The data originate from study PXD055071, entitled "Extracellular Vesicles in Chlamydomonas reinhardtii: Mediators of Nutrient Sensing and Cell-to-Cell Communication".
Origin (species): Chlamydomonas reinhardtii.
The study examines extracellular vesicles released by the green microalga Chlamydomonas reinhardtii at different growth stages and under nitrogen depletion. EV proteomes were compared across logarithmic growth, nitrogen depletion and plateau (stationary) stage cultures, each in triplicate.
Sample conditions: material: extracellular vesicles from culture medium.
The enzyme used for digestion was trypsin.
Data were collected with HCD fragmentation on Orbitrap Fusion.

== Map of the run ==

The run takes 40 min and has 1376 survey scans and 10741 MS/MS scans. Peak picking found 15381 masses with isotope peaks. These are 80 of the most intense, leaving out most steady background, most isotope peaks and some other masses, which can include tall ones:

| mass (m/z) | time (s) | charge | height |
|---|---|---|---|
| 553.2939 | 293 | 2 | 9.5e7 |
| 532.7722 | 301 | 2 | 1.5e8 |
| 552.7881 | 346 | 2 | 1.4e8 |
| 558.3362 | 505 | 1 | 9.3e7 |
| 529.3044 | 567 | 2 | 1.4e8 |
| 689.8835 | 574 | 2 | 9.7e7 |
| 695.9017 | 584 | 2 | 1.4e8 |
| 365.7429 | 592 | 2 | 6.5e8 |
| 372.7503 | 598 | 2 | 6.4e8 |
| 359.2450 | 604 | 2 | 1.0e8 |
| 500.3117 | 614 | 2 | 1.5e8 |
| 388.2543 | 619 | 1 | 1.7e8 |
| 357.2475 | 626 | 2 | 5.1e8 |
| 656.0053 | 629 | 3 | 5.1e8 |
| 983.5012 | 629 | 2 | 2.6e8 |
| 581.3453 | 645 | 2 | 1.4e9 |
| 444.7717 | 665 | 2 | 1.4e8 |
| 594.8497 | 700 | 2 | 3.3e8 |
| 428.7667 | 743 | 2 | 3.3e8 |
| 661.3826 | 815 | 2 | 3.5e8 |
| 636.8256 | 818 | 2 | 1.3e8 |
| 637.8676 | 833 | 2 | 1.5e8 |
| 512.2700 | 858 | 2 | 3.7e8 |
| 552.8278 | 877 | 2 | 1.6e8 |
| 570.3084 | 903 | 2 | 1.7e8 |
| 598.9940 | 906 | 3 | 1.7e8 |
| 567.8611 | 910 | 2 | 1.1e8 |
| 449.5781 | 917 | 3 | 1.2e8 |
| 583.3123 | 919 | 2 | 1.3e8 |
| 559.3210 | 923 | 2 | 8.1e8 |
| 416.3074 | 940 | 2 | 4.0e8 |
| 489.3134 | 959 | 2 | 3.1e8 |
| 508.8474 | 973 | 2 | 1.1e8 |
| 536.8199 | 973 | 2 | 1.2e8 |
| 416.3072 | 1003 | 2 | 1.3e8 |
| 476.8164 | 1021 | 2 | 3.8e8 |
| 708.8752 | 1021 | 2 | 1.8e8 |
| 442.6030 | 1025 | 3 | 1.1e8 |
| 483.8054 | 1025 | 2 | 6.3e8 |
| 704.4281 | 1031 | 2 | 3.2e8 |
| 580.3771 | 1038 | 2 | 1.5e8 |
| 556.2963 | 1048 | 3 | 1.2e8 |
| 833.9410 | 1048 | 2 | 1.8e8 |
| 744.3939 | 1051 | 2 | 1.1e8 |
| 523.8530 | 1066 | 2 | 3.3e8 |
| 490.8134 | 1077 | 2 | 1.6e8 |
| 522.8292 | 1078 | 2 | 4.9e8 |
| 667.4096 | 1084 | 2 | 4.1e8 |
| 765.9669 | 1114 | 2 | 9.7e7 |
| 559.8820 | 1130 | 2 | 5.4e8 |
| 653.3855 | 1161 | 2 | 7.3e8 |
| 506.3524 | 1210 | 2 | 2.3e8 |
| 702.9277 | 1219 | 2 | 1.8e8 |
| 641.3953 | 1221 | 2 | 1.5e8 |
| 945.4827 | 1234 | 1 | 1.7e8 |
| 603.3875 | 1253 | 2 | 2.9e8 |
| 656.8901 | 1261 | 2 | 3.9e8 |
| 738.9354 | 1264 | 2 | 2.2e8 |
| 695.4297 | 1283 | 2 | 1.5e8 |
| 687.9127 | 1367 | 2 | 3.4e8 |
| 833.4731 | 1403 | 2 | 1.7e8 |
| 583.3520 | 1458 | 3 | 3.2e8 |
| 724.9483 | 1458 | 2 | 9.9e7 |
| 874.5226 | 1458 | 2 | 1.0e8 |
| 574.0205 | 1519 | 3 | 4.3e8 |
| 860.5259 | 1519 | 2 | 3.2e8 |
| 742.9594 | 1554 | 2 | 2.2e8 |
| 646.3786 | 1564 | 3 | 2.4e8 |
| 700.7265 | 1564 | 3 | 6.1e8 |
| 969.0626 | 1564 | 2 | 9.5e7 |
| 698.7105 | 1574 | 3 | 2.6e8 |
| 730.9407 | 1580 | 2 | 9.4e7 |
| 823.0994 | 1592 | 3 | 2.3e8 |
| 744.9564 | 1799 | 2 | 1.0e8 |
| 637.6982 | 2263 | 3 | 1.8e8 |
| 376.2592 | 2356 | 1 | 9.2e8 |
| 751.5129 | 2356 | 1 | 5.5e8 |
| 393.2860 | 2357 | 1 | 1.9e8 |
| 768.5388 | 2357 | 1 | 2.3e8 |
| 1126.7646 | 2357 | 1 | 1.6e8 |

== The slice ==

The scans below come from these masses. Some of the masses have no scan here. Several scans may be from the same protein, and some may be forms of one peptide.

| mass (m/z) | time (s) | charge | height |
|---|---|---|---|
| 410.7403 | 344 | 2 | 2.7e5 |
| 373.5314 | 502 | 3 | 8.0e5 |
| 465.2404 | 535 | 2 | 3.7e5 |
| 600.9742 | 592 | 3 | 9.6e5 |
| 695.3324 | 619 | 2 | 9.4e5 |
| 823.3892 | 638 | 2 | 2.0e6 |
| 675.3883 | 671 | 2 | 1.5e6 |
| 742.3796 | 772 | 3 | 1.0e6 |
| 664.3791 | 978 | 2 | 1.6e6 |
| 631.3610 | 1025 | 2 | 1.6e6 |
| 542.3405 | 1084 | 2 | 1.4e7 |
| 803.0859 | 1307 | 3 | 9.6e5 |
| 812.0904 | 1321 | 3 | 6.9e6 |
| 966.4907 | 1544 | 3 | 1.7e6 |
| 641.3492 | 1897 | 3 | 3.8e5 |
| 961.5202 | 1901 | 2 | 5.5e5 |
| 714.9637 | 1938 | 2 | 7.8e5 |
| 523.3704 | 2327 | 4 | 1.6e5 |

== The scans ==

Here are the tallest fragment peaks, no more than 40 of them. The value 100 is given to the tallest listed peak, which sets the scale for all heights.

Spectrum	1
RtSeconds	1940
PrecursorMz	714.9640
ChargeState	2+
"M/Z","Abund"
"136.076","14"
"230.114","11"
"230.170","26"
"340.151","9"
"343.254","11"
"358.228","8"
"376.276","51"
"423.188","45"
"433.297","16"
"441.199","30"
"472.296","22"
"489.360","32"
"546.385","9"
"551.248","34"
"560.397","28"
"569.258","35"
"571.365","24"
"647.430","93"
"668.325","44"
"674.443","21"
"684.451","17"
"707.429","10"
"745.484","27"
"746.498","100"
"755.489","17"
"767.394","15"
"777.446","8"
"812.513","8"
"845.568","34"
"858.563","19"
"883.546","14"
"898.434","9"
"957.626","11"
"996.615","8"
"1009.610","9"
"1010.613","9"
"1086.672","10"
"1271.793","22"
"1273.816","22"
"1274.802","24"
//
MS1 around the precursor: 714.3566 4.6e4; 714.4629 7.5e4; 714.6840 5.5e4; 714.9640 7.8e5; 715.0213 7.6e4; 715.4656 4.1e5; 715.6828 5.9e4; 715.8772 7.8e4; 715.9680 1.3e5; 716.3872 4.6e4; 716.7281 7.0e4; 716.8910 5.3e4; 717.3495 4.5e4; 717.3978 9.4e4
Best match: [TMT6plex]-LEVLAGAIGK[TMT6plex]
Match confidence: 0.99
Assigned peaks: 376.276: y1; 745.484: y6; 230.170: intact tag; 571.365: b3; 472.296: b2; 674.443: y5; 858.563: y7; 684.451: b4; 755.489: b5; 433.297: y2; 883.546: b7; 343.254: b1; 957.626: y8; 1086.672: y9; 546.385: y3; 812.513: b6; 996.615: b8

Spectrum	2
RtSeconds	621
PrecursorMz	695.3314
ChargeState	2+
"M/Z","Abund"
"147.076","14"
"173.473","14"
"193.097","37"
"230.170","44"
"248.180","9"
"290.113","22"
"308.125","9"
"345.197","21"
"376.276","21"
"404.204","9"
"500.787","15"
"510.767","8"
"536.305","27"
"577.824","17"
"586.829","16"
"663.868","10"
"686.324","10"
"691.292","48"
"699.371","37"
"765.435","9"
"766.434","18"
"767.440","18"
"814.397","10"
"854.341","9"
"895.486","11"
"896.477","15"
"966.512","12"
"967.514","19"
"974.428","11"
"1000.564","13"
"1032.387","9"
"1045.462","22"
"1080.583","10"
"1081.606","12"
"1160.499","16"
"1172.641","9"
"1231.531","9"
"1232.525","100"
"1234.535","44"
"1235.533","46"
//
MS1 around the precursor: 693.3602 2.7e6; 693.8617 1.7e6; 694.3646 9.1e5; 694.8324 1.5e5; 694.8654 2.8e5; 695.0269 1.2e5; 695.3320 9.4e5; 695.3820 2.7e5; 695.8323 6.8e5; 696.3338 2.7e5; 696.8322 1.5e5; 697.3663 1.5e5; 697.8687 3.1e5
Best match: [TMT6plex]-DAC[Carbamidomethyl]DYC[Carbamidomethyl]K[TMT6plex]
Match confidence: 0.99
Assigned peaks: 691.292: b4; 230.170: intact tag; 699.371: y3; 536.305: y2; 1045.462: y6; 376.276: y1; 345.197: b1; 974.428: y5; 686.324: prec-H2O^2; 814.397: y4

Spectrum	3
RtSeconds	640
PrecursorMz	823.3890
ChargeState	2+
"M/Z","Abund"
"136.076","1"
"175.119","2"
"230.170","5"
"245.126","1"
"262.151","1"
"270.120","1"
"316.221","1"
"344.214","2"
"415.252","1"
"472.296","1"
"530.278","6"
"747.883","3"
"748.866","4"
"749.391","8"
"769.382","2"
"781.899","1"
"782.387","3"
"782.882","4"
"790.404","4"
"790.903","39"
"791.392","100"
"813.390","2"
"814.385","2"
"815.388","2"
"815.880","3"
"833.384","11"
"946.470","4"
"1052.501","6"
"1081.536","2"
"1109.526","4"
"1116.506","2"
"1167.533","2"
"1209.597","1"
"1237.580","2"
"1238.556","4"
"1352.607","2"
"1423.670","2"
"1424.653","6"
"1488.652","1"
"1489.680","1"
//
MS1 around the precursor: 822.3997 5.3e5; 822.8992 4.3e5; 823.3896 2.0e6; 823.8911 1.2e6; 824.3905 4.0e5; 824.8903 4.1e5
Best match: [TMT6plex]-NADSTDLYQM[Oxidation]SR
Match confidence: 0.99
Assigned peaks: 791.392: prec-CH4SO^2; 833.384: b6; 749.391: y6-CH4SO; 530.278: b3; 1052.501: y9-CH4SO; 230.170: intact tag; 946.470: b7; 1109.526: b8; 344.214: b1; 1237.580: b9; 175.119: y1; 1081.536: a8; 814.385: prec-H2O^2; 1167.533: y10-CH4SO; 813.390: y6; 1116.506: y9; 136.076: immonium Y; 316.221: a1; 415.252: b2; 245.126: y2-NH3; 262.151: y2; 1209.597: a9

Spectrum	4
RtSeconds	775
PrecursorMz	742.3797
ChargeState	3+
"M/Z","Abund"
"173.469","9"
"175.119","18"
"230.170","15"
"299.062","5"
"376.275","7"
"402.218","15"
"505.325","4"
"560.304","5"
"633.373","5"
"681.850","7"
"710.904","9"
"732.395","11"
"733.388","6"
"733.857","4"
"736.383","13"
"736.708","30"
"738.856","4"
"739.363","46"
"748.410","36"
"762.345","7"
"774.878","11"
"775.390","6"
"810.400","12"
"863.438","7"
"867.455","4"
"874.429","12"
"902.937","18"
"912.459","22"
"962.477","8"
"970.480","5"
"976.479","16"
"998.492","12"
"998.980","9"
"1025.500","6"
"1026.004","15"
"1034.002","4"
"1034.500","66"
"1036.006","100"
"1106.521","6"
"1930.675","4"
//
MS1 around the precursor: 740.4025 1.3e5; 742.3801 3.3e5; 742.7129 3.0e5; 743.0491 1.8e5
Best match: [TMT6plex]-GDSSGEK[TMT6plex]NEDAAQGFVR
Match confidence: 0.99
Assigned peaks: 739.363: b10^2; 748.410: y7; 736.708: prec-NH3^3; 912.459: y15^2; 175.119: y1; 902.937: b14^2; 976.479: b15^2; 230.170: intact tag; 402.218: b2; 1026.004: b16^2; 736.383: prec-H2O^3; 874.429: b13^2; 810.400: b12^2; 732.395: y11^2; 774.878: b11^2; 681.850: b9^2; 762.345: b6; 863.438: y8; 1106.521: y10; 560.304: b7^2

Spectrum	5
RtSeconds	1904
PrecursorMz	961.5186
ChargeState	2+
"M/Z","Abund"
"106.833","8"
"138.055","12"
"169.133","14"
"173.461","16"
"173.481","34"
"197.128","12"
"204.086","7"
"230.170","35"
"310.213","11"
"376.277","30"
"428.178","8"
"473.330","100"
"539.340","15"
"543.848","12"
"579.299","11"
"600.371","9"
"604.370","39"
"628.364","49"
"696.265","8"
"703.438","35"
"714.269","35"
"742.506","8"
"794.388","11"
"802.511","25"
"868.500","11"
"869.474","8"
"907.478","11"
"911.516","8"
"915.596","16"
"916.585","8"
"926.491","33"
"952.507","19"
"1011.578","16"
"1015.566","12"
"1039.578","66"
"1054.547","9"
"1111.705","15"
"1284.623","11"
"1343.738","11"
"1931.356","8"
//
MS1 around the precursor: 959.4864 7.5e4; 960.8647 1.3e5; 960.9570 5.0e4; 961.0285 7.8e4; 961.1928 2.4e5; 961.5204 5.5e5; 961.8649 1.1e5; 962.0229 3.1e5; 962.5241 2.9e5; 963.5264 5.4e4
Best match: [TMT6plex]-DAYSQLFTEVYK[TMT6plex]
Match confidence: 0.99
Assigned peaks: 230.170: intact tag; 376.277: y1; 952.507: prec-H2O^2; 539.340: y2; 1015.566: y6; 794.388: b5; 579.299: b3; 907.478: b6; 1343.738: y9; 868.500: y5; 1284.623: b9; 1054.547: b7

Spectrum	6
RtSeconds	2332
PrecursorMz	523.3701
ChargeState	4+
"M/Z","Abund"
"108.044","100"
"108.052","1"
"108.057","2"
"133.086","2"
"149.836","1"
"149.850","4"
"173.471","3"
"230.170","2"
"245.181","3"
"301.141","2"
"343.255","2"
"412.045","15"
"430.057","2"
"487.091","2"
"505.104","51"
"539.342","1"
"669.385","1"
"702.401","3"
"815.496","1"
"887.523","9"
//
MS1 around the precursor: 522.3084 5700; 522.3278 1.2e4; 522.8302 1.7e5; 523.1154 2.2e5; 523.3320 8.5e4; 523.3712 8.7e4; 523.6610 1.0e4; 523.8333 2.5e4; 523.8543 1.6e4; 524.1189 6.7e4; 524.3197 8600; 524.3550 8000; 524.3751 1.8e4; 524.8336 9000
Best match: no confident match

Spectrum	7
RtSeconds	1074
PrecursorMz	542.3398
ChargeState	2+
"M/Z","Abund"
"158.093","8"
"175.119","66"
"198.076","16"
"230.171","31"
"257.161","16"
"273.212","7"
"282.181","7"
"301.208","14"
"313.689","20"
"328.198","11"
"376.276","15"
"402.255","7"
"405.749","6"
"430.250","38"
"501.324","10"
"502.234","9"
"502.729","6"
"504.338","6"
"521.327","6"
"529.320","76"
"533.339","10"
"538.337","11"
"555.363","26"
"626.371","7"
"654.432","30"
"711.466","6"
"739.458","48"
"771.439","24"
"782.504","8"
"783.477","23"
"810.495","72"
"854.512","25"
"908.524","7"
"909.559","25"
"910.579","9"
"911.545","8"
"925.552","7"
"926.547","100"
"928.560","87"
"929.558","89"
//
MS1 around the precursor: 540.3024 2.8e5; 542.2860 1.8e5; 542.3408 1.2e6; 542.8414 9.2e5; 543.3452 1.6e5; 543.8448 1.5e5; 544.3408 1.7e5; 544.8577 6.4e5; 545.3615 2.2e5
Best match: [TMT6plex]-AEVPLAVR
Match confidence: 0.99
Assigned peaks: 529.320: b3; 810.495: b6; 175.119: y1; 739.458: b5; 430.250: b2; 230.171: intact tag; 654.432: y6; 555.363: y5; 909.559: b7; 783.477: y7; 257.161: y2-NH3; 301.208: b1; 538.337: y5-NH3; 328.198: y3-NH3; 533.339: prec-H2O^2; 501.324: a3; 158.093: y1-NH3; 782.504: a6; 273.212: a1; 282.181: internal PLA; 402.255: a2; 626.371: b4; 711.466: a5

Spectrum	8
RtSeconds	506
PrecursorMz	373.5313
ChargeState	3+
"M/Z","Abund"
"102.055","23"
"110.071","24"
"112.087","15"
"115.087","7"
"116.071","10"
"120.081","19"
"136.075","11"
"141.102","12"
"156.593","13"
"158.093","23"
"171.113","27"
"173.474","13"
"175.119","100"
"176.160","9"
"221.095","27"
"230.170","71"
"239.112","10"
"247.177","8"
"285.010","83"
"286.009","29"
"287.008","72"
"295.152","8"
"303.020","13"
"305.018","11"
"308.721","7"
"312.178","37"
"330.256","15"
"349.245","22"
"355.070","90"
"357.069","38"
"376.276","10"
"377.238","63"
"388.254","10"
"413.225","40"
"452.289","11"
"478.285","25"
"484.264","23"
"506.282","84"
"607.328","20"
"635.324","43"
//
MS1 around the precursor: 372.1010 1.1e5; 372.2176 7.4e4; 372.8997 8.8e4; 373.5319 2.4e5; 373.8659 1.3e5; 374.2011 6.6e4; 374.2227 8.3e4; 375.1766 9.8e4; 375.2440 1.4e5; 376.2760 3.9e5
Best match: [TMT6plex]-FEEATHR
Match confidence: 0.99
Assigned peaks: 175.119: y1; 506.282: b2; 230.170: intact tag; 377.238: b1; 635.324: b3; 413.225: y3; 312.178: y2; 478.285: a2; 110.071: immonium H; 102.055: immonium E; 484.264: y4; 158.093: y1-NH3; 349.245: a1; 607.328: a3; 120.081: immonium F; 112.087: immonium R-NH3; 156.593: y2^2; 239.112: internal TH; 295.152: y2-NH3

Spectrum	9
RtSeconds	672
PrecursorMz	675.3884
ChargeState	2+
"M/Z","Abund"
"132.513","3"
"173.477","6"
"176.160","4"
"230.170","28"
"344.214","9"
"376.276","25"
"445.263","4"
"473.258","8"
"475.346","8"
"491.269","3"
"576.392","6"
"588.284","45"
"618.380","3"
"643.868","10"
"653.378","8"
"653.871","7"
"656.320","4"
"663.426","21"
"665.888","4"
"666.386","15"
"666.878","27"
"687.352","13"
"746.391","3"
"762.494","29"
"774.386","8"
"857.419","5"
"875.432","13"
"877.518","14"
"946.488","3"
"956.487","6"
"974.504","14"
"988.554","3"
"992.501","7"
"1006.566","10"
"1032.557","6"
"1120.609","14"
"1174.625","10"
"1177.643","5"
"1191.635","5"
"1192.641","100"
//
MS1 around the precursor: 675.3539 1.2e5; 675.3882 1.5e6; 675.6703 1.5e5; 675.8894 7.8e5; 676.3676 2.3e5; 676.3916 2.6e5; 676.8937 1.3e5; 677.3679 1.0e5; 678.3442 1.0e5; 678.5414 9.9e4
Best match: [TMT6plex]-NEDVSTVK[TMT6plex]
Match confidence: 0.99
Assigned peaks: 588.284: b3; 762.494: y5; 230.170: intact tag; 666.878: prec-NH3^2; 376.276: y1; 663.426: y4; 666.386: prec-H2O^2; 877.518: y6; 974.504: b7; 875.432: b6; 687.352: b4; 1006.566: y7; 344.214: b1; 473.258: b2; 475.346: y2; 774.386: b5; 956.487: b7-H2O; 576.392: y3; 857.419: b6-H2O; 445.263: a2; 746.391: a5; 988.554: y7-H2O

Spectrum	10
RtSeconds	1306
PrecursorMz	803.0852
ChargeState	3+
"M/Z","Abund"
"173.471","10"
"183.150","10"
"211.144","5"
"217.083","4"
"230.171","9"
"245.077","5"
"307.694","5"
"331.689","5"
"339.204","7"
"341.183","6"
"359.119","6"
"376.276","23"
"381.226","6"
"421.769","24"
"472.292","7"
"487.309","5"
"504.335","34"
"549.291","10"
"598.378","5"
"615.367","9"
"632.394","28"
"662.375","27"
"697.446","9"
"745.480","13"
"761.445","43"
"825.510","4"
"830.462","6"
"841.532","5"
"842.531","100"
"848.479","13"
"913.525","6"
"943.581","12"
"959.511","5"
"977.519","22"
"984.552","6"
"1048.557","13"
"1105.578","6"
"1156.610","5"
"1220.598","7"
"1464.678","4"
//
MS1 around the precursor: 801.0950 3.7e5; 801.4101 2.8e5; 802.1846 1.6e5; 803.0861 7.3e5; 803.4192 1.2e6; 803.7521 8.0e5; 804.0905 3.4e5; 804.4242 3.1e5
Best match: [TMT6plex]-TM[Oxidation]ALVSEAGDDETPLQQK[TMT6plex]
Match confidence: 0.99
Assigned peaks: 842.531: y5; 761.445: b5; 504.335: y2; 632.394: y3; 662.375: b4; 421.769: y5^2; 376.276: y1; 977.519: b7; 848.479: b6; 1048.557: b8; 745.480: y4; 943.581: y6; 549.291: b3; 183.150: internal PL-CO; 615.367: y3-NH3; 697.446: b5-CH4SO; 230.171: intact tag; 472.292: y6^2; 1220.598: b10; 339.204: internal PLQ; 359.119: internal AGDD; 913.525: b7-CH4SO; 1105.578: b9; 830.462: b6-H2O; 984.552: b8-CH4SO; 598.378: b4-CH4SO; 959.511: b7-H2O; 211.144: internal PL; 245.077: internal DE; 487.309: y2-NH3; 1156.610: b10-CH4SO; 217.083: internal SE; 1464.678: b12; 825.510: y5-NH3

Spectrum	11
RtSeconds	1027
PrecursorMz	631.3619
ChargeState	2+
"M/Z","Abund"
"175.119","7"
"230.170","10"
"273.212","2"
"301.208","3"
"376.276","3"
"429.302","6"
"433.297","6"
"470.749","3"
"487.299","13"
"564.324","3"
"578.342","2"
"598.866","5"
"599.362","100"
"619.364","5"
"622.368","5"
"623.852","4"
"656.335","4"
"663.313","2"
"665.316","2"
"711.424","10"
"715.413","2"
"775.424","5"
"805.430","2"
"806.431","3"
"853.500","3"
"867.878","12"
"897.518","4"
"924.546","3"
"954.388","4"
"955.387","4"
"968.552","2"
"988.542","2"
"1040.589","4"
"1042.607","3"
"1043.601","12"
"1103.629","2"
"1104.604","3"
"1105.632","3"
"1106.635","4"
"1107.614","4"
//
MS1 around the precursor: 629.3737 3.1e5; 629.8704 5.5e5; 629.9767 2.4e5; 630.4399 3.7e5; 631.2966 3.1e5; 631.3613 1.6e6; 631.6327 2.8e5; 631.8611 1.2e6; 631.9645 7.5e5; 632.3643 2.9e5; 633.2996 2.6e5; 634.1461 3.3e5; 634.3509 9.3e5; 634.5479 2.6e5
Best match: [TMT6plex]-AM[Oxidation]VLDAAAVR
Match confidence: 0.90
Assigned peaks: 599.362: prec-CH4SO^2; 487.299: y5; 230.170: intact tag; 711.424: b5-CH4SO; 175.119: y1; 775.424: b5; 897.518: y9-CH4SO; 301.208: b1; 853.500: b7-CH4SO; 988.542: b8; 273.212: a1; 715.413: y7

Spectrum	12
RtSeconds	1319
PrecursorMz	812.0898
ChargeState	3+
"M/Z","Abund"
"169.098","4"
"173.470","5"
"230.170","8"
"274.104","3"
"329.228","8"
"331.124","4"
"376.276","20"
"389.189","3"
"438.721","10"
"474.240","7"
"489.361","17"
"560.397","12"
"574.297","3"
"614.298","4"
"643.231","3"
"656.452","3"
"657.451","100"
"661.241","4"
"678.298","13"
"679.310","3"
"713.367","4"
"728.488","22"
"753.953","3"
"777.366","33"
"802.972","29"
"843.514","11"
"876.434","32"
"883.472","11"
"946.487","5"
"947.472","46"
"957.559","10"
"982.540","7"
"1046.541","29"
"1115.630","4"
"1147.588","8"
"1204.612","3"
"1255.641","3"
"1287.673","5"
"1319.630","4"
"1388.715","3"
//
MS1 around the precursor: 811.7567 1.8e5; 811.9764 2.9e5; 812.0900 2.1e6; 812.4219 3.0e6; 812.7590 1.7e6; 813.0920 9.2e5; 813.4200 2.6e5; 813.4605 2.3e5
Best match: [TMT6plex]-EM[Oxidation]GDVVAVTGDGTNDAPALK[TMT6plex]
Match confidence: 0.99
Assigned peaks: 657.451: y4; 947.472: b7; 777.366: b5; 876.434: b6; 1046.541: b8; 728.488: y5; 376.276: y1; 489.361: y2; 678.298: b4; 560.397: y3; 843.514: y6; 883.472: b7-CH4SO; 957.559: y7; 329.228: y4^2; 1147.588: b9; 230.170: intact tag; 982.540: b8-CH4SO; 1287.673: y11; 713.367: b5-CH4SO; 1319.630: b11; 614.298: b4-CH4SO; 331.124: internal TND; 1115.630: y9; 169.098: internal AP; 1255.641: b11-CH4SO; 1388.715: y12; 1204.612: b10; 274.104: internal TGD

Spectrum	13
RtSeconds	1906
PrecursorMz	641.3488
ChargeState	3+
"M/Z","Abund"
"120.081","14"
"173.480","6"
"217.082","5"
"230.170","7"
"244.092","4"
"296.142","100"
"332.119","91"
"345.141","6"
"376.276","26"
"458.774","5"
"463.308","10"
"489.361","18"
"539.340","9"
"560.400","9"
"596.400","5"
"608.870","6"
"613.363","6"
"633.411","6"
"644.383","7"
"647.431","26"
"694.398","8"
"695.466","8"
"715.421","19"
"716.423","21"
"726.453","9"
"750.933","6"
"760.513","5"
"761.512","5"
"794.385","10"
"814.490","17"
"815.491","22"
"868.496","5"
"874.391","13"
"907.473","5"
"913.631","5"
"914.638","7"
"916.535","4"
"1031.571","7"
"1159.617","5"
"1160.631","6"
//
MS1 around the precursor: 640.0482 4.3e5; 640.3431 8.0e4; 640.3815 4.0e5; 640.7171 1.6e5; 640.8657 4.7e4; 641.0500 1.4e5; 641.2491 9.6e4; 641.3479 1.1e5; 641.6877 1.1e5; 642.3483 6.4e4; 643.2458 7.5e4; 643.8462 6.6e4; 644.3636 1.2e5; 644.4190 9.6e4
Same neutral mass as scan 5, in a different charge state and at about the same time. Recurring here: scan 5's b5, b6, y1, y2 and y5.
Best match: [TMT6plex]-DAYSQLFTEVYK[TMT6plex]
Match confidence: 0.90
Assigned peaks: 376.276: y1; 120.081: immonium F; 794.385: b5; 539.340: y2; 230.170: intact tag; 868.496: y5; 907.473: b6

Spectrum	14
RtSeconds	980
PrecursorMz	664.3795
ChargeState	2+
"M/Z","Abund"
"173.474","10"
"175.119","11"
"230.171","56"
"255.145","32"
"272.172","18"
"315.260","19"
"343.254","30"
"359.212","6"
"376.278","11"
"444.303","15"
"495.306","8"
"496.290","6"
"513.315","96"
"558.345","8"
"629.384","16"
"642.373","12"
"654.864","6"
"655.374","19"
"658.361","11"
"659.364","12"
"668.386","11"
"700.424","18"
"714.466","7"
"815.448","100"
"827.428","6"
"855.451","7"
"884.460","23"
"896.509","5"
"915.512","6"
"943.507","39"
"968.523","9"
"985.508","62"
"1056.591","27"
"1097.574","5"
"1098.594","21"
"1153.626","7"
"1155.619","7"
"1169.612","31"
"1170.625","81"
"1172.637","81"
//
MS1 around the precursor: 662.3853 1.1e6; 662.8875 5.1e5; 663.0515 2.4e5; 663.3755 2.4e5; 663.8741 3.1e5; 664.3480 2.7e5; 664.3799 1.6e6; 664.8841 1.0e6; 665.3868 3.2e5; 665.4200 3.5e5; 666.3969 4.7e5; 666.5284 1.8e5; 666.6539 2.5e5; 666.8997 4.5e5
Best match: [TMT6plex]-LTGGAADQLPR
Match confidence: 0.99
Assigned peaks: 815.448: b7; 513.315: y4; 985.508: y10; 230.171: intact tag; 943.507: b8; 255.145: y2-NH3; 343.254: b1; 1056.591: b9; 884.460: y9; 315.260: a1; 655.374: prec-H2O^2; 700.424: b6; 272.172: y2; 629.384: b5; 444.303: b2; 175.119: y1; 495.306: y4-H2O; 558.345: b4; 496.290: y4-NH3; 915.512: a8

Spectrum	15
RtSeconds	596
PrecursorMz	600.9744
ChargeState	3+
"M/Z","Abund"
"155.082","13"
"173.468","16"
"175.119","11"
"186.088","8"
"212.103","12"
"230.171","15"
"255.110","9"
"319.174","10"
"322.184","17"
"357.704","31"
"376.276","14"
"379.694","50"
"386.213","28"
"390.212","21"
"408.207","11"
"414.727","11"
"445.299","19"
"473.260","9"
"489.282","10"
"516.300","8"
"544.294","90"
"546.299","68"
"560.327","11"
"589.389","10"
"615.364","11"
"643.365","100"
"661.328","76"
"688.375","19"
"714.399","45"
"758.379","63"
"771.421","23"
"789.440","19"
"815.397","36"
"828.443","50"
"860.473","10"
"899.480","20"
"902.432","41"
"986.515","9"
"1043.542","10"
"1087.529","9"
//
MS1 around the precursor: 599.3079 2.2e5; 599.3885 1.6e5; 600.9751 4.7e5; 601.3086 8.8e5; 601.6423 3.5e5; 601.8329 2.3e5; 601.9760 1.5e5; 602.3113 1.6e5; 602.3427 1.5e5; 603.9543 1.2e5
Best match: [TMT6plex]-DAGAVAGGASGPN[Deamidated]GVASGR
Match confidence: 0.99
Assigned peaks: 643.365: b5; 544.294: b4; 661.328: y7; 546.299: y6; 758.379: y8; 379.694: y8^2; 828.443: b8; 714.399: b6; 902.432: y10; 815.397: y9; 771.421: b7; 390.212: y4; 899.480: b9; 230.171: intact tag; 155.082: internal GP; 175.119: y1; 615.364: a5; 408.207: y9^2; 1043.542: b11; 319.174: y3; 489.282: y5; 1087.529: y13; 473.260: b3; 986.515: b10; 516.300: a4; 186.088: internal AGG

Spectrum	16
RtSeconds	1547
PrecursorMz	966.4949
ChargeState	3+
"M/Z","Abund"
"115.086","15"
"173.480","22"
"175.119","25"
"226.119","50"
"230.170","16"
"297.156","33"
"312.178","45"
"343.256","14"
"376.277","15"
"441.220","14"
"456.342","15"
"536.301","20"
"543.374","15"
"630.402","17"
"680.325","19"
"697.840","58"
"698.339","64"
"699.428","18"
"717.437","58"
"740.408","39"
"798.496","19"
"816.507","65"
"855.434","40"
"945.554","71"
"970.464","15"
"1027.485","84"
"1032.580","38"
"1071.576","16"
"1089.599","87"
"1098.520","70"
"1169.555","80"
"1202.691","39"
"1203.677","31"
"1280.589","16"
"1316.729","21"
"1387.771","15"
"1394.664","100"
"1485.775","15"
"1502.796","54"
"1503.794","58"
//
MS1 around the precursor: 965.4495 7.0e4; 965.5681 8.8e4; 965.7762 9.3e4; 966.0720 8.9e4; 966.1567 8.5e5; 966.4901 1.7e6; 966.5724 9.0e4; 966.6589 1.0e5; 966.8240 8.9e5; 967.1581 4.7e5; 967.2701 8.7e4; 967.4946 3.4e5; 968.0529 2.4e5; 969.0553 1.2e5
Best match: [TMT6plex]-LLSSSVESGLNADPQAAGDDSVLEHR selected as M+1
Match confidence: 0.90
Assigned peaks: 1394.664: y13; 1089.599: b9; 1027.485: y9; 1169.555: y11; 945.554: b7; 1098.520: y10; 816.507: b6; 698.339: y13^2 13C; 717.437: b5; 1503.794: b13 13C; 697.840: y13^2; 1502.796: b13; 226.119: internal PQ; 312.178: y2; 855.434: y7; 1202.691: b10; 740.408: y6; 1032.580: b8; 297.156: internal PQA; 175.119: y1; 1316.729: b11; 536.301: y4-H2O; 798.496: b6-H2O; 699.428: b5-H2O; 630.402: b4; 230.170: intact tag; 1280.589: y12-NH3; 1485.775: b13-NH3; 456.342: b2; 970.464: y8; 1387.771: b12; 543.374: b3; 441.220: y3; 343.256: b1

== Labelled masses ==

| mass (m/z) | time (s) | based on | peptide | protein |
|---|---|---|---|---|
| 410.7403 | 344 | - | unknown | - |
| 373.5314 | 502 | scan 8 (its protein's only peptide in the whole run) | [TMT6plex]-FEEATHR | Queuine tRNA-ribosyltransferase catalytic subunit 1 (A0A2K3D5N3) (rests on one peptide) |
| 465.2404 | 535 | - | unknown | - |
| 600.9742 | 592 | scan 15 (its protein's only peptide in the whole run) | [TMT6plex]-DAGAVAGGASGPN[Deamidated]GVASGR | Uncharacterized protein (A0A2K3DFN1) (rests on one peptide) |
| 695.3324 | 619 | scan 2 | [TMT6plex]-DAC[Carbamidomethyl]DYC[Carbamidomethyl]K[TMT6plex] | Saposin B-type domain-containing protein (A8I478) |
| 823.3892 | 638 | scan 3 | [TMT6plex]-NADSTDLYQM[Oxidation]SR | Dihydrolipoamide acetyltransferase component of pyruvate dehydrogenase complex (A0A2K3DW88) |
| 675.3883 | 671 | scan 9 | [TMT6plex]-NEDVSTVK[TMT6plex] | SPX domain-containing protein (A0A2K3DF66) |
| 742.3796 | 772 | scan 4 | [TMT6plex]-GDSSGEK[TMT6plex]NEDAAQGFVR | SPX domain-containing protein (A0A2K3DF66) |
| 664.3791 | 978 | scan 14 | [TMT6plex]-LTGGAADQLPR | Saposin B-type domain-containing protein (A8I478) |
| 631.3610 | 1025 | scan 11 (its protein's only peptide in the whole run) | [TMT6plex]-AM[Oxidation]VLDAAAVR | RRM domain-containing protein (A0A2K3DPK2) (rests on one peptide) |
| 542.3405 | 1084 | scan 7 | [TMT6plex]-AEVPLAVR | Calcium-transporting ATPase (A0A2K3DDM4) |
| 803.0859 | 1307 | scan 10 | [TMT6plex]-TM[Oxidation]ALVSEAGDDETPLQQK[TMT6plex] | Calcium-transporting ATPase (A0A2K3DDM4) |
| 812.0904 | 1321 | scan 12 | [TMT6plex]-EM[Oxidation]GDVVAVTGDGTNDAPALK[TMT6plex] | Calcium-transporting ATPase (A0A2K3DDM4) |
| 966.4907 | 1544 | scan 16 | [TMT6plex]-LLSSSVESGLNADPQAAGDDSVLEHR selected as M+1 | Calcium-transporting ATPase (A0A2K3DDM4) |
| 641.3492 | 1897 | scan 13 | [TMT6plex]-DAYSQLFTEVYK[TMT6plex] | SPX domain-containing protein (A0A2K3DF66) |
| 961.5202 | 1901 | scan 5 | [TMT6plex]-DAYSQLFTEVYK[TMT6plex] | SPX domain-containing protein (A0A2K3DF66) |
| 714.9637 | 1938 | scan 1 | [TMT6plex]-LEVLAGAIGK[TMT6plex] | Calcium-transporting ATPase (A0A2K3DDM4) |
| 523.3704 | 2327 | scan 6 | unknown | - |

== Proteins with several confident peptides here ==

- Scans 1, 7, 10, 12 and 16: 5 peptides of Calcium-transporting ATPase (CHLRE_09g388850v5, A0A2K3DDM4). These scans cover residues 50-75, 263-290, 592-599 and 705-724 of its 1168 residues.
- Scans 2 and 14: 2 peptides of Saposin B-type domain-containing protein (CHLRE_02g105200v5, A8I478). These scans cover residues 307-313 and 445-455 of its 462 residues.
- Scans 4, 5, 9 and 13: 3 peptides of SPX domain-containing protein (CHLRE_09g402775v5, A0A2K3DF66). These scans cover residues 186-202, 211-218 and 343-354 of its 778 residues.